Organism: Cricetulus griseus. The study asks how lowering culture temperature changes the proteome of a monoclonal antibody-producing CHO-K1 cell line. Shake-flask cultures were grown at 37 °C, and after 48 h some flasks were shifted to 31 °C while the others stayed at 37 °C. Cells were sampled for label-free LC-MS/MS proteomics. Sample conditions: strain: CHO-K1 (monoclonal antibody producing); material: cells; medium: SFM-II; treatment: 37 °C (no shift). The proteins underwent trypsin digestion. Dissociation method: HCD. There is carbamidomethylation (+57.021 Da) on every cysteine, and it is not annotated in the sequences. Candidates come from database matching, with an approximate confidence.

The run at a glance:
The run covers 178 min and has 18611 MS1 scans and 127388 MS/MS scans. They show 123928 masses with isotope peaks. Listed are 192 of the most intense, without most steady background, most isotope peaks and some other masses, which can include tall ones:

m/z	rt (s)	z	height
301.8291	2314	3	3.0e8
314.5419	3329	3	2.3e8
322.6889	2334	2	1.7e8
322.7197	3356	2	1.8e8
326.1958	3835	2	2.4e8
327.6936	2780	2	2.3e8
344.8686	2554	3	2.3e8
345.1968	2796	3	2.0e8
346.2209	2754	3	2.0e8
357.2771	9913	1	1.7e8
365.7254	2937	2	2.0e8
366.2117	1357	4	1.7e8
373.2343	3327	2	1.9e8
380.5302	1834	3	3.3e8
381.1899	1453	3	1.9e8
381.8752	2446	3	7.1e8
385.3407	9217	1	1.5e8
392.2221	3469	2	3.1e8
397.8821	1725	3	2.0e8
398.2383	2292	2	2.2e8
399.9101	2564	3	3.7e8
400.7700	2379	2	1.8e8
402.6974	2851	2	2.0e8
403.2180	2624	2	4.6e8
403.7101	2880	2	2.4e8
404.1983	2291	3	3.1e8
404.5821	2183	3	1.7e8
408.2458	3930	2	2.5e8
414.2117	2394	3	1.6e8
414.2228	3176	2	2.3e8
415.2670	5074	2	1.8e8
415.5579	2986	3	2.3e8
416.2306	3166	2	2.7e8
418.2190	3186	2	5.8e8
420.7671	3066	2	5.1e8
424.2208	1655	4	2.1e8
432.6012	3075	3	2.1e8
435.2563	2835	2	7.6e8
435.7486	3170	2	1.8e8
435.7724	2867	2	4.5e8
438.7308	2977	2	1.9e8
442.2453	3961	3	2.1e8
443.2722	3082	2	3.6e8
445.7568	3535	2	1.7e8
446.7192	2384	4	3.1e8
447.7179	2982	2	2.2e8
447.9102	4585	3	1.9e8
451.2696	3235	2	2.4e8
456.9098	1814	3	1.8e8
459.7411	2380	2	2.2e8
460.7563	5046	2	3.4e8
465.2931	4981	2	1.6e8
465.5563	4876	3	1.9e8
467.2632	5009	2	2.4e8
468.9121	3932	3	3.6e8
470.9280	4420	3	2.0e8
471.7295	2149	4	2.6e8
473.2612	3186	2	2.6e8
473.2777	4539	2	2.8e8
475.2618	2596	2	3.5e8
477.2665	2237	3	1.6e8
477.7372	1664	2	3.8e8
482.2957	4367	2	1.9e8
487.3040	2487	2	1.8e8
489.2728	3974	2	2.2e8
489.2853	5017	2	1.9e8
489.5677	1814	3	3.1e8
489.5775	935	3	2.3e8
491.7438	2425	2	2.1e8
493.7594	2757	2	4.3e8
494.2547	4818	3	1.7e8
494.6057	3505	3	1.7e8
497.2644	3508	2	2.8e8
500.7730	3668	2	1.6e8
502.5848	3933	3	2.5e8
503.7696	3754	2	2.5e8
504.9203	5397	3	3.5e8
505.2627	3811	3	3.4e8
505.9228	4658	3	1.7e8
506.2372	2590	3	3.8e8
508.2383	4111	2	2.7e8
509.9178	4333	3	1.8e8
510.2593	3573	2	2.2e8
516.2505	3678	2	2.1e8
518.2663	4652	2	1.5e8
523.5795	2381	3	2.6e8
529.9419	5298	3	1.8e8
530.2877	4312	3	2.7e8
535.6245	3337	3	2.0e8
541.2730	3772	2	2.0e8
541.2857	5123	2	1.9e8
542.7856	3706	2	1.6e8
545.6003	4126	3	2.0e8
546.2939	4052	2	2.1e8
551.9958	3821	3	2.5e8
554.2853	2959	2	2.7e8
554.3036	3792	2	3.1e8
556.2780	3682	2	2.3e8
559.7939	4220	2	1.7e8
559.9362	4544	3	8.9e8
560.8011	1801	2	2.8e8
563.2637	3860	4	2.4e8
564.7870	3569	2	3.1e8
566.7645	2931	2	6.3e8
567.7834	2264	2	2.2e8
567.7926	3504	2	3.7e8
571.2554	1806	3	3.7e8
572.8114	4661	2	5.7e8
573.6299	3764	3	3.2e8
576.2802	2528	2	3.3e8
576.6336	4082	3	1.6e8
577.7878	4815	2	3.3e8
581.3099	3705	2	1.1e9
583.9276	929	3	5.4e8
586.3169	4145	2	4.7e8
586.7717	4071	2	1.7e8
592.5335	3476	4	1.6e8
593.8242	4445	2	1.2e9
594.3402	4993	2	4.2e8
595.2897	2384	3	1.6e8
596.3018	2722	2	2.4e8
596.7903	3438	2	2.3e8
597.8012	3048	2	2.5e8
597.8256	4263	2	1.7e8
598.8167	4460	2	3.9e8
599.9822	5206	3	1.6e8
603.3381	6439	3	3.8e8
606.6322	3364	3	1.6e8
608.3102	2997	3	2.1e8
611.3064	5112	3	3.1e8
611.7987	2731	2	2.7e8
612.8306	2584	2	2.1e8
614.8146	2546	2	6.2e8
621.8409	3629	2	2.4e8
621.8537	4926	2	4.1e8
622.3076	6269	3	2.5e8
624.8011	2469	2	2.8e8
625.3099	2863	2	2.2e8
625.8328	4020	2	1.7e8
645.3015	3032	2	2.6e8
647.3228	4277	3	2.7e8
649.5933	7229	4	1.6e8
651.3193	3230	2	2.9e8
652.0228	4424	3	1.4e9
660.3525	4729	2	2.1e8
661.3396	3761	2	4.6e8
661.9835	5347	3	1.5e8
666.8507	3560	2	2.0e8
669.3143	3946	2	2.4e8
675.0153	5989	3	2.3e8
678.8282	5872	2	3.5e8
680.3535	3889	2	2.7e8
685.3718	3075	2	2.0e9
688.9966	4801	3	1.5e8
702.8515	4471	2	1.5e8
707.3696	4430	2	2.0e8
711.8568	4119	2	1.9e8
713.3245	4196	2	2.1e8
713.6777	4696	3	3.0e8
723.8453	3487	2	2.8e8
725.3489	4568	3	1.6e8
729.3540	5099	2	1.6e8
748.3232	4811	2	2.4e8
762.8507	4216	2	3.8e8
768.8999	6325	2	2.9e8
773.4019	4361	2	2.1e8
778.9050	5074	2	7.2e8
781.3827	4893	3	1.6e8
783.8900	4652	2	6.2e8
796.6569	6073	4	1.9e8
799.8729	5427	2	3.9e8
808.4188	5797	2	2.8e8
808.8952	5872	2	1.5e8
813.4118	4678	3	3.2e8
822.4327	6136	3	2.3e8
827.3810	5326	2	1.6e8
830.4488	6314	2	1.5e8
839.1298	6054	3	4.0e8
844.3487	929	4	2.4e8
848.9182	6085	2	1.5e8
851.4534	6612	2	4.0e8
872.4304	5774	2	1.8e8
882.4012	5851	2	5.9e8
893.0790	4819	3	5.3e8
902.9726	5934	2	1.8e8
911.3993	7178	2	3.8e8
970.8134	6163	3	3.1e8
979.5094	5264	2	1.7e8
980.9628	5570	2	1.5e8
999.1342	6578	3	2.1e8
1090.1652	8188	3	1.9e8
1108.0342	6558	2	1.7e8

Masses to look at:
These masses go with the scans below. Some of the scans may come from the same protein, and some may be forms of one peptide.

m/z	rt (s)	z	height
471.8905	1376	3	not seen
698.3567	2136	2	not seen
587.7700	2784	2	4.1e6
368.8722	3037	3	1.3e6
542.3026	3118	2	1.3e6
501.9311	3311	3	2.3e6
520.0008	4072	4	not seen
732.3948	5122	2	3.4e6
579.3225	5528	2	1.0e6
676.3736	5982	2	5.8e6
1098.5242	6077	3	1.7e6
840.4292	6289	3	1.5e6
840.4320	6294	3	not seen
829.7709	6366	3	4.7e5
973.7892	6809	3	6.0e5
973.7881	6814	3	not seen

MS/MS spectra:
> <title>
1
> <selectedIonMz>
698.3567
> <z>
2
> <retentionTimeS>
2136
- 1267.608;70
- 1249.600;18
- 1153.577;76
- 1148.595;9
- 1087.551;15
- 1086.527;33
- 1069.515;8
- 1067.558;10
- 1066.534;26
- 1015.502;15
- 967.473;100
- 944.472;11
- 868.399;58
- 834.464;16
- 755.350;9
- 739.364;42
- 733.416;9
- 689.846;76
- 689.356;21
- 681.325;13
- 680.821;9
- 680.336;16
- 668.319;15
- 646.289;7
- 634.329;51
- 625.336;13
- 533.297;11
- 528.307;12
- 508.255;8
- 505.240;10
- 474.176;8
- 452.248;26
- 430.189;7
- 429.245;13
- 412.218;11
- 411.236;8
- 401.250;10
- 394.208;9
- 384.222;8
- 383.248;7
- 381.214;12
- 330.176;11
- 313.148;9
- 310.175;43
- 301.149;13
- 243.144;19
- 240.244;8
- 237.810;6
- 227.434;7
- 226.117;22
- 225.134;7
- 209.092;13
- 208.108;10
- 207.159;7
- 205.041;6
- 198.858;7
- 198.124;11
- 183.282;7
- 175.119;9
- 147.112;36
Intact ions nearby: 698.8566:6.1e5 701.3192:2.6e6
Fragment annotation: y1 +K at 147.11, y2 +Y at 310.18, y3 +A at 381.21, y4 +A at 452.25, y6 +SE at 668.32, y7 +A at 739.36, y8 +E at 868.40, y9 +V at 967.47, y10 +V at 1066.53, y11 +S at 1153.58, y12 +N at 1267.61, b2 +KN at 243.14, b3 +S at 330.18, b4 +V at 429.25, b5 +V at 528.31, b9 at 944.47, b10 +A at 1015.50, b10++ at 508.26, b11 +A at 1086.53, b12 +Y at 1249.60, b2-H2O at 225.13, b2-NH3 at 226.12, b3-NH3 at 313.15, b4-H2O at 411.24, b4-NH3 at 412.22, b11-NH3 at 1069.52, a4 at 401.25, precursor-H2O++ at 689.36, precursor-NH3++ at 689.85, internal NSV at 301.15
Potential peptides:
#1 KNSVVEASEAAYK (0.99)
From: 14-3-3 protein eta isoform X2 (Ywhah, A0A3L7INR8)

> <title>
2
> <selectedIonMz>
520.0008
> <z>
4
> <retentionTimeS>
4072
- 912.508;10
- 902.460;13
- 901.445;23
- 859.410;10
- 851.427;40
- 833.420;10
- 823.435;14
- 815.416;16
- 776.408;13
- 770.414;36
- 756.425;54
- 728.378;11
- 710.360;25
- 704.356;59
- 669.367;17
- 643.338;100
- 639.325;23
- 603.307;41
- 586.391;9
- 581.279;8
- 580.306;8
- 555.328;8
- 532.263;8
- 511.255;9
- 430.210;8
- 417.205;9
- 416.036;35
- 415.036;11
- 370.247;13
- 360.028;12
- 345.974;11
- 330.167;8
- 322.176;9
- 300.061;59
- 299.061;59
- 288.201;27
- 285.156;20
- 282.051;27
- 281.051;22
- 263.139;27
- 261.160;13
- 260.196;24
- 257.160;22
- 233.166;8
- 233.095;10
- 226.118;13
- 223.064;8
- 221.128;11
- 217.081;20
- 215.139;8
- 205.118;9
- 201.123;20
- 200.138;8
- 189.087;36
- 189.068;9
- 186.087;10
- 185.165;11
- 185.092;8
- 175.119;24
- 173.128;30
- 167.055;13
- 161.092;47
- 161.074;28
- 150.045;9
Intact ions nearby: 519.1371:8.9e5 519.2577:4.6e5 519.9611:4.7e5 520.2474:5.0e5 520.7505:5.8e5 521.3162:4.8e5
Fragment annotation: y5 at 555.33, y6 +N at 669.37, y7 +T at 770.41, y8 +M at 901.45, y10++ +ME at 581.28, b2 +TS at 189.09, b4 +LD at 417.21, y2-H2O at 200.14, y2-NH3 at 201.12, a2 at 161.09
Potential peptides:
#1 TSLDKIEEMEMTNSHLAK (0.90)
From: Leucine-rich repeat flightless-interacting protein 2 (Lrrfip2, A0A9J7GVX0)

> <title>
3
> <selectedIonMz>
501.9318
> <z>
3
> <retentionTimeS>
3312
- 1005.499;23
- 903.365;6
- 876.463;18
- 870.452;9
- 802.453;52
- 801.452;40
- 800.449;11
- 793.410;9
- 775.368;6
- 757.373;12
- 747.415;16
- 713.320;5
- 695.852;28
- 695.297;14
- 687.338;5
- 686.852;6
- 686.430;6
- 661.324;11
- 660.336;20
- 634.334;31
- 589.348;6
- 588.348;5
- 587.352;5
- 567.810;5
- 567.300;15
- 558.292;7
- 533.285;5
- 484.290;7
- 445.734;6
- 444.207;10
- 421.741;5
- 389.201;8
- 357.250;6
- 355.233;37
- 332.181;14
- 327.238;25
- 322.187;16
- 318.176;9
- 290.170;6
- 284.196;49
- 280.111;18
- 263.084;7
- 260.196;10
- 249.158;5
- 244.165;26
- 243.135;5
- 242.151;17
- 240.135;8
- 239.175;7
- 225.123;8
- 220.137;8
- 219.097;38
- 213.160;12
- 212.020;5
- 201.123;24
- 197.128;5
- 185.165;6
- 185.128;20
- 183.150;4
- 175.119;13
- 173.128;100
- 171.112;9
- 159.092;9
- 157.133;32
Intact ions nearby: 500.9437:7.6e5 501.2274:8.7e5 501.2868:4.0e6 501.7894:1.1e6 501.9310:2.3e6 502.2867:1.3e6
Fragment annotation: y1 +R at 175.12, y5 at 634.33, y6 +L at 747.42, y7 +E at 876.46, y8 +E at 1005.50, y9++ +K at 567.30, y11++ +GE at 660.34, y12++ +A at 695.85, b2 +LA at 185.13, b3 +G at 242.15, b7 at 757.37, b8 +L at 870.45, y9-H2O++ at 558.29, y12-H2O++ at 686.85, y12-NH3++ at 687.34, a2 at 157.13, internal GEKE at 444.21
Potential peptides:
#1 LAGEKEELMSQIR (0.99)
From: Leucine-rich repeat flightless-interacting protein 2 (Lrrfip2, A0A9J7GVX0)

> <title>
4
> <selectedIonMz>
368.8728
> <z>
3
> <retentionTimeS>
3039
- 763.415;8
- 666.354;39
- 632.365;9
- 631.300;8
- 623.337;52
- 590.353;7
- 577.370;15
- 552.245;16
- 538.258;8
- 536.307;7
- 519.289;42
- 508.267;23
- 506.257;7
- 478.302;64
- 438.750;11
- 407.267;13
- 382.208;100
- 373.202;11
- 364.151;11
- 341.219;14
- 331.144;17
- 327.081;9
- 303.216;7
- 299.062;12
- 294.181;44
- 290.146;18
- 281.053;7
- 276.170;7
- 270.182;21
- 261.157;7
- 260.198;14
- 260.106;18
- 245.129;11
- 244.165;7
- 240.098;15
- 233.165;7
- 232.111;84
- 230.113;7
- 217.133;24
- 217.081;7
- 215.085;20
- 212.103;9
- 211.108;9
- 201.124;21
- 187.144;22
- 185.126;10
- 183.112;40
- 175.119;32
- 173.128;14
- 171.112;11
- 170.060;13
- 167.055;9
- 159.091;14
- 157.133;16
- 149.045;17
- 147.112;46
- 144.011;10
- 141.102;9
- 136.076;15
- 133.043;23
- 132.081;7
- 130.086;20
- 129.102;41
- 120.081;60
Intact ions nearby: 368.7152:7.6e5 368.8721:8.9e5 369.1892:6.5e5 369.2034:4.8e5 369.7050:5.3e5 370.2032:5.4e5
Fragment annotation: y1 +K at 147.11, y2 +R at 303.22, y4 +TD at 519.29, y5 +F at 666.35, y6 +P at 763.42, y6++ at 382.21, y7++ +L at 438.75, y1-H2O at 129.10, y1-NH3 at 130.09, y6-H2O++ at 373.20, b2-H2O at 211.11, a2 at 201.12, internal FTD at 364.15, immonium F at 120.08
Potential peptides:
#1 EVLPFTDRK (0.99)
From: General transcription factor 3C polypeptide 4 (Gtf3c4, G3IFQ2)

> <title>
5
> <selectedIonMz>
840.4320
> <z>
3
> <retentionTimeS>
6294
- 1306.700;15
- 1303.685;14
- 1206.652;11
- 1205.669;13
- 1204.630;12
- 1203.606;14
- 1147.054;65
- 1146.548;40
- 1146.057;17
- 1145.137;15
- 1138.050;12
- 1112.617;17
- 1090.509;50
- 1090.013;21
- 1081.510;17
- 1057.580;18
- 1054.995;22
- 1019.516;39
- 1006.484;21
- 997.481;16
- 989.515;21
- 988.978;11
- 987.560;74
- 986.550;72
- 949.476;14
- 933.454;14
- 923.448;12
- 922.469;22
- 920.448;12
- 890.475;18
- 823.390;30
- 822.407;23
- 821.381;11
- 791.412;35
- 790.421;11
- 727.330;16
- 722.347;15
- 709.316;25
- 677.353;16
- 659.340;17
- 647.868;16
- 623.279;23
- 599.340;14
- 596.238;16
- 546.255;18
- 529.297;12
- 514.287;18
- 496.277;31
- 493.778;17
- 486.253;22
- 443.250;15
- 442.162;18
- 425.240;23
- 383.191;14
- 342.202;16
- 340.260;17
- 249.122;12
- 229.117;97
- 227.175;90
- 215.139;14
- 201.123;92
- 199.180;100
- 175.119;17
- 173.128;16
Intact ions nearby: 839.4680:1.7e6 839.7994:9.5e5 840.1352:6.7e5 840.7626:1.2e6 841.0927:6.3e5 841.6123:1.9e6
Fragment annotation: y1 +R at 175.12, y4 +ETW[Dioxidation] at 623.28, y5 +V at 722.35, y6 +T at 823.39, y7 +V at 922.47, y15++ at 933.45, y16++ +Q at 997.48, y17++ +D at 1055.00, y18++ +A at 1090.51, y19++ +L at 1147.05, y20++ +L at 1203.61, b2 +IL at 227.18, b3 +L at 340.26, y16-NH3++ at 988.98, y18-H2O++ at 1081.51, y19-H2O++ at 1138.05, b16-H2O++ at 890.48, a2 at 199.18, internal KEEV at 486.25
Potential peptides:
#1 ILLADQGQSWKEEVVTVETW[Dioxidation]R (0.85)
From: Glutathione S-transferase (Gstp1, A0A8C2MT86)

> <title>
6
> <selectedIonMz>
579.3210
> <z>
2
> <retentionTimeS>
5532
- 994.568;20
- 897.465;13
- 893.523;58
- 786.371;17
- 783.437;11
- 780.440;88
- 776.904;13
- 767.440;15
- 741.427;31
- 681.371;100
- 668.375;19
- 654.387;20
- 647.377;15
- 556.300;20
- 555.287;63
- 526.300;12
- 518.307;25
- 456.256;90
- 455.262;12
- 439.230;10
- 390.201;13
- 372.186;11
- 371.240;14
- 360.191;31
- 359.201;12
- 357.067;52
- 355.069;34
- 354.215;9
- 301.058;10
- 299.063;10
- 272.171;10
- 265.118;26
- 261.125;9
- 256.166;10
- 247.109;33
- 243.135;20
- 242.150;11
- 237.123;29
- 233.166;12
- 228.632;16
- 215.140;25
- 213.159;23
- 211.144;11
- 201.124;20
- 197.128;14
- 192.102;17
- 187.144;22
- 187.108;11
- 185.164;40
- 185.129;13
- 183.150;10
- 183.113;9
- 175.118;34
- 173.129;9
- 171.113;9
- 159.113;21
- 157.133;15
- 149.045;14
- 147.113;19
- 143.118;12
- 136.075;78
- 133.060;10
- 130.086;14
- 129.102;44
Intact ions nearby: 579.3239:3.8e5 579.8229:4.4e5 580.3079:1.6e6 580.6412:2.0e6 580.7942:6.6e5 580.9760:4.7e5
Fragment annotation: y1 +R at 175.12, y3 +PV at 371.24, y4 +F at 518.31, y5 +Y at 681.37, y6 +V at 780.44, y7 +I at 893.52, y8 +T at 994.57, b2 +YT at 265.12, y3-NH3 at 354.22, b2-H2O at 247.11, b3-H2O at 360.19, a2 at 237.12, immonium Y at 136.08
Potential peptides:
#1 YTIVYFPVR (0.99)
From: Glutathione S-transferase (Gstp1, A0A8C2MT86)

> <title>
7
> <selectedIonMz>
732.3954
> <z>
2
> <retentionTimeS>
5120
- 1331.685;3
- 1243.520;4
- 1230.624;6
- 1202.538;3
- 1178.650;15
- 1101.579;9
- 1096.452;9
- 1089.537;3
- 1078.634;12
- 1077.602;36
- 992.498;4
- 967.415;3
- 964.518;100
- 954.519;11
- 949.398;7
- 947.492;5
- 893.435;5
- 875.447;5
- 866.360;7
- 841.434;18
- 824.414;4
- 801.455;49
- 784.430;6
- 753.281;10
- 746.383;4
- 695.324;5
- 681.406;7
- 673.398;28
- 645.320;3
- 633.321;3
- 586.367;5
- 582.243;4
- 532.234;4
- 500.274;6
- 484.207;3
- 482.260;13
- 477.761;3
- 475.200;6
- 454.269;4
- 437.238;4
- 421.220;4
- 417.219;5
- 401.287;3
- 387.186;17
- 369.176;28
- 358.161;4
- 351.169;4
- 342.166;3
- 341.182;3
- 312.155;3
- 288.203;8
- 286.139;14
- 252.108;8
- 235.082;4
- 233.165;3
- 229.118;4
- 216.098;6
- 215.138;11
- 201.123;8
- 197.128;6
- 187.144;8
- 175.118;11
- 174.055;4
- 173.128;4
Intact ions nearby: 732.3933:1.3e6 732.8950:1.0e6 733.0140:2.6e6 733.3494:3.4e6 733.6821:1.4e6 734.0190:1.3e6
Fragment annotation: y1 +R at 175.12, y2 +L at 288.20, y3 +I at 401.29, y5 +NA at 586.37, y6 +S at 673.40, y7 +Q at 801.46, y8 +Y at 964.52, y9 +L at 1077.60, y10 +T at 1178.65, b3 +GDL at 286.14, b4 +T at 387.19, b5 +L at 500.27, y7-NH3 at 784.43, y8-NH3 at 947.49, b4-H2O at 369.18, b5-H2O at 482.26, b6-H2O at 645.32, internal LT-CO at 187.14, internal LT-H2O at 197.13, internal DL-CO at 201.12, internal LT at 215.14, internal QS at 216.10, internal DL at 229.12
Potential peptides:
#1 GDLTLYQSNAILR (0.98)
From: Glutathione S-transferase (Gstp1, A0A8C2MT86)

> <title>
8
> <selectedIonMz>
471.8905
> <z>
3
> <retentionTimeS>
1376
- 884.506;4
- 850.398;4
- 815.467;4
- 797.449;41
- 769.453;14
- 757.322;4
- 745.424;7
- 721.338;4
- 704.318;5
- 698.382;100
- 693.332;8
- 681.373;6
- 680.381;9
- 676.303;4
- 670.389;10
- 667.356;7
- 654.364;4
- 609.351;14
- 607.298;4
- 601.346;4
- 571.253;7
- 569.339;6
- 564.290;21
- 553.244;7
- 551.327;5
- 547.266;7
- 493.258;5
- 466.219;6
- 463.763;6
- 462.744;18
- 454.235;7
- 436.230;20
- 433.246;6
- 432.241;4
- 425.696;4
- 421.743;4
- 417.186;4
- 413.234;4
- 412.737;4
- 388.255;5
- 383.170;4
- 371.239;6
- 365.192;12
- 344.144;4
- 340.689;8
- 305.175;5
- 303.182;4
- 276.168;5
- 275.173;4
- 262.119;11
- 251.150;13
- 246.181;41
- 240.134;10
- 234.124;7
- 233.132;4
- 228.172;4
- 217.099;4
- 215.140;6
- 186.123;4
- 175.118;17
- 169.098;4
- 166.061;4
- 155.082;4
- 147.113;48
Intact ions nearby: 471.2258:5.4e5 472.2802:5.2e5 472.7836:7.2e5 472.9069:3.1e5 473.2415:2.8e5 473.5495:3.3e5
Fragment annotation: y1 +R at 175.12, y3 +AW[Trp->Kynurenin] at 436.23, y4 +Q at 564.29, y5 +E at 693.33, b2 +IH at 251.15, b3 +N at 365.19, b4 +Q at 493.26, b5 +N at 607.30, b6 +N at 721.34, b7++ +E at 425.70, y4-NH3 at 547.27, y5-NH3 at 676.30, b6-NH3 at 704.32, b7-NH3++ at 417.19, precursor-NH3+++ at 466.22
Potential peptides:
#1 IHNQNNEQAW[Trp->Kynurenin]R (0.90)
From: Holocytochrome c-type synthase (LOC100763541, G3IDF9)

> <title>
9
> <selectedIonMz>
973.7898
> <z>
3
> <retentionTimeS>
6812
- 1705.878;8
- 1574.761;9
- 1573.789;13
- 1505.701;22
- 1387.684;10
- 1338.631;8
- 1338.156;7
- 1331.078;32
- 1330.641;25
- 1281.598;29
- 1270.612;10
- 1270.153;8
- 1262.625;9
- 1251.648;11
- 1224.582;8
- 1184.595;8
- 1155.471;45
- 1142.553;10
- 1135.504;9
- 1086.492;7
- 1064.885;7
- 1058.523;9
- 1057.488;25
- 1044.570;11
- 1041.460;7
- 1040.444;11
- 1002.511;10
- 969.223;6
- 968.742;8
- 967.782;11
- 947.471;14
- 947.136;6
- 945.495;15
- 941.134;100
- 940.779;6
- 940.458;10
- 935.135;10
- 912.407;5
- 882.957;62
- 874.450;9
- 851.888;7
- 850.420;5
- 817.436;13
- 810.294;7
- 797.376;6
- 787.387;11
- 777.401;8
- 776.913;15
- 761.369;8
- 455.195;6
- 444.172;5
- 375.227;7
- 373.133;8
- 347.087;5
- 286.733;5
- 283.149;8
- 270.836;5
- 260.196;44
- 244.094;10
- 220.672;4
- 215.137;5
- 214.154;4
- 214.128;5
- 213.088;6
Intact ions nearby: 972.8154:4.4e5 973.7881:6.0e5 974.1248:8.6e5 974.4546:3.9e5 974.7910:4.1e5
Fragment annotation: y2 +LK at 260.20, y3 +D at 375.23, y10 at 1251.65, y13++ +TSL at 776.91, y15++ +PD at 882.96, y16++ +D at 940.46, b2 +RG at 214.13, b10 at 1040.44, b11 +D at 1155.47, y15-NH3++ at 874.45, b3-H3PO4 at 283.15, b5-H3PO4 at 455.20, b11-H3PO4 at 1057.49, b22-H3PO4++ at 1142.55, b24-H3PO4++ at 1281.60, b25-H3PO4++ at 1338.16, precursor-H3PO4+++ at 941.13, precursor-H2O+++ at 967.78, internal DP at 213.09
Potential peptides:
#1 RGS[Phospho]GDTSSLVDPDTSLSELRDIYDLK (0.85)
From: Leucine-rich repeat flightless-interacting protein 2 (Lrrfip2, A0A9J7GVX0)

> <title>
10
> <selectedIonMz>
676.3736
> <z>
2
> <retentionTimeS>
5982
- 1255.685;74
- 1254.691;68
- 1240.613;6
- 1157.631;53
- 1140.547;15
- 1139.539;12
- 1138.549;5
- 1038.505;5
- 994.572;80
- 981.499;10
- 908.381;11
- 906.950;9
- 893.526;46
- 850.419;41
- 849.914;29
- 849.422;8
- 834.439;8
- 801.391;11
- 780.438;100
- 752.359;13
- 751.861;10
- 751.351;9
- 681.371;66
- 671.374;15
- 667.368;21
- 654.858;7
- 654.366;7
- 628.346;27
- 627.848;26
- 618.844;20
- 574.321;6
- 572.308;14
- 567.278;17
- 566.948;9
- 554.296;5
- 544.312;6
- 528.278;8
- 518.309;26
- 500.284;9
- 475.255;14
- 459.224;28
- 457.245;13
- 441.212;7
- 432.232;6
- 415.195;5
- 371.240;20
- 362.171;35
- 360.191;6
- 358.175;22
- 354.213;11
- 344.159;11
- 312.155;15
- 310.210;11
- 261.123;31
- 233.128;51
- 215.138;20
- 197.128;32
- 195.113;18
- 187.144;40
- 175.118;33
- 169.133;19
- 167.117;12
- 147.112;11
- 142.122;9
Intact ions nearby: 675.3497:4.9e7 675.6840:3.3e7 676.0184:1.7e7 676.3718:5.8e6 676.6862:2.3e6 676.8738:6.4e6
Relative to scan 6, the neutral mass is about 194.11 Da heavier. The peaks in common include that scan's y1, y3, y4, y5, y6, y7 and y8. Shifted by that mass: that scan's b2 to 459.22 (b4 here).
Fragment annotation: y1 +R at 175.12, y3 +PV at 371.24, y4 +F at 518.31, y5 +Y at 681.37, y6 +V at 780.44, y7 +I at 893.53, y8 +T at 994.57, y9 +Y at 1157.63, y10 +P at 1254.69, y10++ at 627.85, b2 +PP at 195.11, b3 +Y at 358.18, b4 +T at 459.22, b5 +I at 572.31, b6 +V at 671.37, b7 +Y at 834.44, b8 +F at 981.50, y3-NH3 at 354.21, y10-H2O++ at 618.84, b4-H2O at 441.21, b5-H2O at 554.30, a2 at 167.12, a5 at 544.31, precursor-H2O++ at 667.37, internal PV-CO at 169.13, internal TI-CO at 187.14, internal PV at 197.13, internal TI at 215.14, internal PY-CO at 233.13, internal PY at 261.12, internal PYT-H2O at 344.16, internal PYT at 362.17, internal PYTI at 475.26, internal PYTIV at 574.32, y10++ isotope at 628.35, y10 isotope at 1255.69
Potential peptides:
#1 PPYTIVYFPVR (0.99)
From: Glutathione S-transferase (Gstp1, A0A8C2MT86)

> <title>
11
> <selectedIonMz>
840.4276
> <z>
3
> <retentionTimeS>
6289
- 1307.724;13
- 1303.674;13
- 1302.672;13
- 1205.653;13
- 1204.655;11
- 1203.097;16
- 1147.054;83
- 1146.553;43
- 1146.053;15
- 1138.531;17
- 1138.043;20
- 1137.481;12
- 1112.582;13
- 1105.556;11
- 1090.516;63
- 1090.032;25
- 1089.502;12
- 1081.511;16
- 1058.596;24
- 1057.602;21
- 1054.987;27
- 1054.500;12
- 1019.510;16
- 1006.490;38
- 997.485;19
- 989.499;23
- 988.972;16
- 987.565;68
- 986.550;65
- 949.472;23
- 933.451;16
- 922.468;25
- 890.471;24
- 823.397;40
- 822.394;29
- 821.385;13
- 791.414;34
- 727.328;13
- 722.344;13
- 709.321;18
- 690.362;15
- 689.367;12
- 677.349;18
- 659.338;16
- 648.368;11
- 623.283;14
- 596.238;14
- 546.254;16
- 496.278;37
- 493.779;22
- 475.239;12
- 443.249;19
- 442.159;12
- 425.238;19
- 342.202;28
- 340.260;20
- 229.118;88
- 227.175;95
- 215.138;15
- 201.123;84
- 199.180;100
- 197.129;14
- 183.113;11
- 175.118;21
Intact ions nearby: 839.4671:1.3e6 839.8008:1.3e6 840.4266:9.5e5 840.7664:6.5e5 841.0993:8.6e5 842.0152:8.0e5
The same precursor as scan 5 and at about the same time. The peaks in common include scan 5's y5, y6, y7, y15++, y16++, y17++, y18++ and y19++.
Fragment annotation: y1 +R at 175.12, y4 +ETW[Dioxidation] at 623.28, y5 +V at 722.34, y6 +T at 823.40, y7 +V at 922.47, y15++ at 933.45, y16++ +Q at 997.49, y17++ +D at 1054.99, y18++ +A at 1090.52, y19++ +L at 1147.05, b2 +IL at 227.18, b3 +L at 340.26, b10 at 1112.58, y16-NH3++ at 988.97, y18-H2O++ at 1081.51, y19-H2O++ at 1138.04, y19-NH3++ at 1138.53, b16-H2O++ at 890.47, a2 at 199.18
Potential peptides:
#1 ILLADQGQSWKEEVVTVETW[Dioxidation]R (0.85)
From: Glutathione S-transferase (Gstp1, A0A8C2MT86)

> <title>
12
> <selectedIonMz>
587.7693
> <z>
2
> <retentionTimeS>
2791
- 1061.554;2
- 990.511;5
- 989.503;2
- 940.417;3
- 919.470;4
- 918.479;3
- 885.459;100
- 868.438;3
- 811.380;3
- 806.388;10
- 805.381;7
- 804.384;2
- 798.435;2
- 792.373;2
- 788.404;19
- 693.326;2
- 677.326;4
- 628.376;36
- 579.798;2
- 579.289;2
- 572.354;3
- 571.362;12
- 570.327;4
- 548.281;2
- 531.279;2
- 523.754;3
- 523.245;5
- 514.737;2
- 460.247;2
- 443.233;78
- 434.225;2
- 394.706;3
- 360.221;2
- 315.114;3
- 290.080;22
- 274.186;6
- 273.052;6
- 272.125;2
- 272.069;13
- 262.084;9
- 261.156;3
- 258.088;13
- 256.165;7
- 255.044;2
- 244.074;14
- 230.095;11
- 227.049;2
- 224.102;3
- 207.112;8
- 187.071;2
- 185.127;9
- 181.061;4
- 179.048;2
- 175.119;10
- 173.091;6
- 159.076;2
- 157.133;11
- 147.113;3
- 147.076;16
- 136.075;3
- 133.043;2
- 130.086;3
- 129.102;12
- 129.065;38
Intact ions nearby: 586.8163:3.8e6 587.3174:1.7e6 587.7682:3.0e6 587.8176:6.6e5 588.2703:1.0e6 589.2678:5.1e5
Fragment annotation: y1 +R at 175.12, y2 +V at 274.19, y5 +PSL at 571.36, y6 +G at 628.38, y7 +C at 788.40, y7++ at 394.71, y8 +P at 885.46, y8++ at 443.23, y9++ +C at 523.25, b2 +EC at 290.08, y8-NH3 at 868.44, y8-H2O++ at 434.23, y9-NH3++ at 514.74, b2-H2O at 272.07, a2 at 262.08, internal CP-CO at 230.10, internal CP at 258.09, internal PCG at 315.11, immonium C(cam) at 133.04
Potential peptides:
#1 ECPCGPSLVR (0.99)
From: Holocytochrome c-type synthase (LOC100763541, G3IDF9)

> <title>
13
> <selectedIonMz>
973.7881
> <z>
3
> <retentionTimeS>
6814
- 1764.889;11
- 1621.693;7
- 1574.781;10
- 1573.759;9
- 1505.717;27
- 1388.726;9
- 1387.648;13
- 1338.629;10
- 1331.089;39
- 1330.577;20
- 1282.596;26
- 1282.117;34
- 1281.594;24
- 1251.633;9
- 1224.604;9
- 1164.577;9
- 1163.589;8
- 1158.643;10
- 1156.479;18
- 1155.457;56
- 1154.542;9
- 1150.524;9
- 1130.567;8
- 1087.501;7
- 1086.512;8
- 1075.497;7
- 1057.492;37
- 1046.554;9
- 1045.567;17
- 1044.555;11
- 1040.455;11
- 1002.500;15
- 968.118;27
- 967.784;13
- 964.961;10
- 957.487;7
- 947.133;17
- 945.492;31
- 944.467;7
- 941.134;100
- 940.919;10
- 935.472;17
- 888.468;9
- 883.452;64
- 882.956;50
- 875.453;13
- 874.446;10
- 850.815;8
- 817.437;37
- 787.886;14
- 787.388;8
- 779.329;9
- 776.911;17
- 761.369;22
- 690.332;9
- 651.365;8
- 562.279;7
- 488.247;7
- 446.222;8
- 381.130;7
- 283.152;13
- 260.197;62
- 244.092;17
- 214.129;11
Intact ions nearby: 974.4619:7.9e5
The same precursor as scan 9 and at about the same time. Recurring here: that scan's b2, b10, b11, y2, y10, y13++ and y15++.
Fragment annotation: y2 +LK at 260.20, y5 +IYD at 651.37, y10 at 1251.63, y13++ +TSL at 776.91, y15 +PD at 1764.89, y15++ at 882.96, y18++ +LVD at 1046.55, b2 +RG at 214.13, b3 +S[Phospho] at 381.13, b10 at 1040.46, b11 +D at 1155.46, b24++ at 1330.58, y15-NH3++ at 874.45, b3-H3PO4 at 283.15, b11-H3PO4 at 1057.49, b12-H3PO4 at 1154.54, b24-H3PO4++ at 1281.59, precursor-H3PO4+++ at 941.13, precursor-H2O+++ at 967.78, precursor-NH3+++ at 968.12, y15++ isotope at 883.45, b24++ isotope at 1331.09
Potential peptides:
#1 RGS[Phospho]GDTSSLVDPDTSLSELRDIYDLK (0.85)
From: Leucine-rich repeat flightless-interacting protein 2 (Lrrfip2, A0A9J7GVX0)

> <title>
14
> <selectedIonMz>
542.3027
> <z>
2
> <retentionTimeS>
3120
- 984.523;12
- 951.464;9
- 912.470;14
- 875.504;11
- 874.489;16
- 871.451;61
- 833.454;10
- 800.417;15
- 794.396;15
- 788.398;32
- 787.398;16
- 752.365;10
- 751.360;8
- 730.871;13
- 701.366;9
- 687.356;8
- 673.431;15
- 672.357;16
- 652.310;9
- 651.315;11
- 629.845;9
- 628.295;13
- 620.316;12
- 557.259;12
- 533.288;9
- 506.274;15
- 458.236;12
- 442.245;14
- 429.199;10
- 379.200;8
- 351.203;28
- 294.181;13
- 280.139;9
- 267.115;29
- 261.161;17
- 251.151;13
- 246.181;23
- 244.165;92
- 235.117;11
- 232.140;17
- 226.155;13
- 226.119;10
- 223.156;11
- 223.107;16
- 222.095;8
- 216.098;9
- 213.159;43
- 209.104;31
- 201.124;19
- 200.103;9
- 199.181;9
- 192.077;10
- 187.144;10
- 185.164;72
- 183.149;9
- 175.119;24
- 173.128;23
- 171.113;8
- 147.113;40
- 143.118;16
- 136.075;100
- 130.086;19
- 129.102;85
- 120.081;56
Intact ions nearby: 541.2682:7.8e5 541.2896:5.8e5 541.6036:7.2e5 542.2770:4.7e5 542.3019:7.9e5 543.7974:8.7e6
Fragment annotation: y1 +K at 147.11, y2 +P at 244.17, y6 at 672.36, y7 +Q at 800.42, y8 +A at 871.45, b2 +VL at 213.16, y1-H2O at 129.10, y1-NH3 at 130.09, y2-H2O at 226.16, a2 at 185.16, internal EALD at 429.20
Potential peptides:
#1 VLAQEALDPK (0.99)
From: Kinesin-like protein (Kif22, A0A061IGS4)

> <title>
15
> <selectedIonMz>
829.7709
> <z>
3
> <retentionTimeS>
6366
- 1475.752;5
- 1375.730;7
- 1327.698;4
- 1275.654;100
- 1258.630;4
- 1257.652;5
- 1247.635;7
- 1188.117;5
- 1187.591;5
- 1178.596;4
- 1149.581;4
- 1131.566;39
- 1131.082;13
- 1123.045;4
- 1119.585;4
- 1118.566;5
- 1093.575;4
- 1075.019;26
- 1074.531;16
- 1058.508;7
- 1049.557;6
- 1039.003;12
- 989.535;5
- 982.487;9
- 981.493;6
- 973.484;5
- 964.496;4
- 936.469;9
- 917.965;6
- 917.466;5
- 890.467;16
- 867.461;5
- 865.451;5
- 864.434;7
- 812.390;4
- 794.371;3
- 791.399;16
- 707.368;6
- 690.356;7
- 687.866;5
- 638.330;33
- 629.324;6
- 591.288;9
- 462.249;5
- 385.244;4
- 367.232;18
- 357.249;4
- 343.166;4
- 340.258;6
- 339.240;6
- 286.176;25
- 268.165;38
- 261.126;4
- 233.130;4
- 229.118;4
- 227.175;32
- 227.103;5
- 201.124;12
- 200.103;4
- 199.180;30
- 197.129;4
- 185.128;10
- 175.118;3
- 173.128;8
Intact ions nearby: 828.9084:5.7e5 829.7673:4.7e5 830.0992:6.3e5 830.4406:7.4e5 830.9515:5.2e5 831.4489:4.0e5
Relative to scan 11, the neutral mass is about 31.97 Da lighter. Shared peaks include that scan's b2, b3 and y1. Moved by the same mass, divided by the ion's charge: that scan's y15++ to 917.47, y16++ to 981.49, y17++ to 1039.00, y18++ to 1074.53, y19++ to 1131.08.
Fragment annotation: y1 +R at 175.12, y3 +TW at 462.25, y4 +E at 591.29, y5 +V at 690.36, y6 +T at 791.40, y7 +V at 890.47, y8 +V at 989.54, y9 +E at 1118.57, y10 +E at 1247.64, y11 +K at 1375.73, y15++ at 917.47, y16++ +Q at 981.49, y17++ +D at 1039.00, y18++ +A at 1074.53, y19++ +L at 1131.08, y20++ +L at 1187.59, b2 +IL at 227.18, b3 +L at 340.26, y20-H2O++ at 1178.60, a2 at 199.18, y15++ isotope at 917.97
Potential peptides:
#1 ILLADQGQSWKEEVVTVETWR (0.90)
From: Glutathione S-transferase (Gstp1, A0A8C2MT86)
Likely also present: ALTVPELTQQVFDAK (2+), giving b2 at 185.13, b3 at 286.18, b4 at 385.24, y6 at 707.37, y9 at 1049.56, y11 at 1275.65

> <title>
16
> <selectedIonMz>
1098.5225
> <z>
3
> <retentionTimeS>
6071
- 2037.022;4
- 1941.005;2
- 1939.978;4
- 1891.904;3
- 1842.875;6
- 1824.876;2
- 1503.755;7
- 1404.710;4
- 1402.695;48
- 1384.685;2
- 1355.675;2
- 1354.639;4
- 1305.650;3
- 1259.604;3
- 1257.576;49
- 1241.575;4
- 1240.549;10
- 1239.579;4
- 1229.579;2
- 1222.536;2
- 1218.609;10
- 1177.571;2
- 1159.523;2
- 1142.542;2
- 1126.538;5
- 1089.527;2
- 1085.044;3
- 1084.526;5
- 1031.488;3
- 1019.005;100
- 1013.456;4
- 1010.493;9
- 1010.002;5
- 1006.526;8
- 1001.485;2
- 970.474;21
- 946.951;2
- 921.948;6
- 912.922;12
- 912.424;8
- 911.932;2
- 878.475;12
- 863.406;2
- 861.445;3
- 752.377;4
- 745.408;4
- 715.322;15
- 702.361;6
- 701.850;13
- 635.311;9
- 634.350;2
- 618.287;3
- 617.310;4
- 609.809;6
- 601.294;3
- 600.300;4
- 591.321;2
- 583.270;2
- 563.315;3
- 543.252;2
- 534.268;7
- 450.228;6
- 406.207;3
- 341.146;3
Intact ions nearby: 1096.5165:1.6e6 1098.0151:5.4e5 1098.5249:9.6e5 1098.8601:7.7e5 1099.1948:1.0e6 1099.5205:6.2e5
Fragment annotation: y4 at 450.23, y5 +L at 563.32, y6 +A at 634.35, y8 +PF at 878.48, y9 +Q at 1006.53, y11 +PD at 1218.61, y11++ at 609.81, y12 +S at 1305.65, y13 +P at 1402.70, y13++ at 701.85, y14 +T at 1503.76, y14++ at 752.38, y17 +PNQ at 1842.88, y17++ at 921.95, y18 +P at 1939.98, y18++ at 970.47, y19 +P at 2037.02, y19++ at 1019.01, y20++ +M at 1084.53, b5 at 600.30, b6 +D at 715.32, b9 +PSN at 1013.46, b10 +L at 1126.54, b11 +M at 1257.58, b12 +P at 1354.64, b17 at 1891.90, y8-NH3 at 861.45, y11-NH3++ at 601.29, y13-H2O at 1384.69, y17-H2O at 1824.88, y19-H2O++ at 1010.00, y19-NH3++ at 1010.49, b5-NH3 at 583.27, b11-H2O at 1239.58, b11-NH3 at 1240.55, a11 at 1229.58, internal PDQ at 341.15, internal PPPN at 406.21, internal PPPNQ at 534.27, internal PPPNQT at 635.31
Potential peptides:
#1 DKENLDPSNLMPPPNQTPSPDQPFALSTSR (0.99)
From: Holocytochrome c-type synthase (LOC100763541, G3IDF9)

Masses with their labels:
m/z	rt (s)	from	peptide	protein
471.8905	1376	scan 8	IHNQNNEQAW[Trp->Kynurenin]R	Holocytochrome c-type synthase (G3IDF9)
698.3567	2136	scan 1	KNSVVEASEAAYK	Ywhah
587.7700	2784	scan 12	ECPCGPSLVR	Holocytochrome c-type synthase (G3IDF9)
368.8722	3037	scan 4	EVLPFTDRK	Gtf3c4
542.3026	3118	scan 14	VLAQEALDPK	Kif22
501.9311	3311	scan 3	LAGEKEELMSQIR	Lrrfip2
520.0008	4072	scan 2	TSLDKIEEMEMTNSHLAK	Lrrfip2
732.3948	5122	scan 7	GDLTLYQSNAILR	Gstp1
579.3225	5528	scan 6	YTIVYFPVR	Gstp1
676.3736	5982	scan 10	PPYTIVYFPVR	Gstp1
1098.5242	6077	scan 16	DKENLDPSNLMPPPNQTPSPDQPFALSTSR	Holocytochrome c-type synthase (G3IDF9)
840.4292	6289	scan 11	ILLADQGQSWKEEVVTVETW[Dioxidation]R	Gstp1
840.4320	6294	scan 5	ILLADQGQSWKEEVVTVETW[Dioxidation]R	Gstp1
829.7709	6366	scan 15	ILLADQGQSWKEEVVTVETWR	Gstp1
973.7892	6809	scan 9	RGS[Phospho]GDTSSLVDPDTSLSELRDIYDLK	Lrrfip2
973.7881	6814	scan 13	RGS[Phospho]GDTSSLVDPDTSLSELRDIYDLK	Lrrfip2

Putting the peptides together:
- Scans 2, 3, 9 and 13: 3 peptides of Leucine-rich repeat flightless-interacting protein 2 (Lrrfip2, A0A9J7GVX0). These scans cover residues 275-300, 522-534 and 637-654 of its 670 residues.
- Scans 5, 6, 7, 10, 11 and 15: 4 peptides of Glutathione S-transferase (Gstp1, A0A8C2MT86). These scans cover residues 2-12, 20-40 and 59-71 of its 210 residues.
- Scans 8, 12 and 16: 3 peptides of Holocytochrome c-type synthase (LOC100763541, G3IDF9). These scans cover residues 79-108, 157-167 and 179-188 of its 272 residues.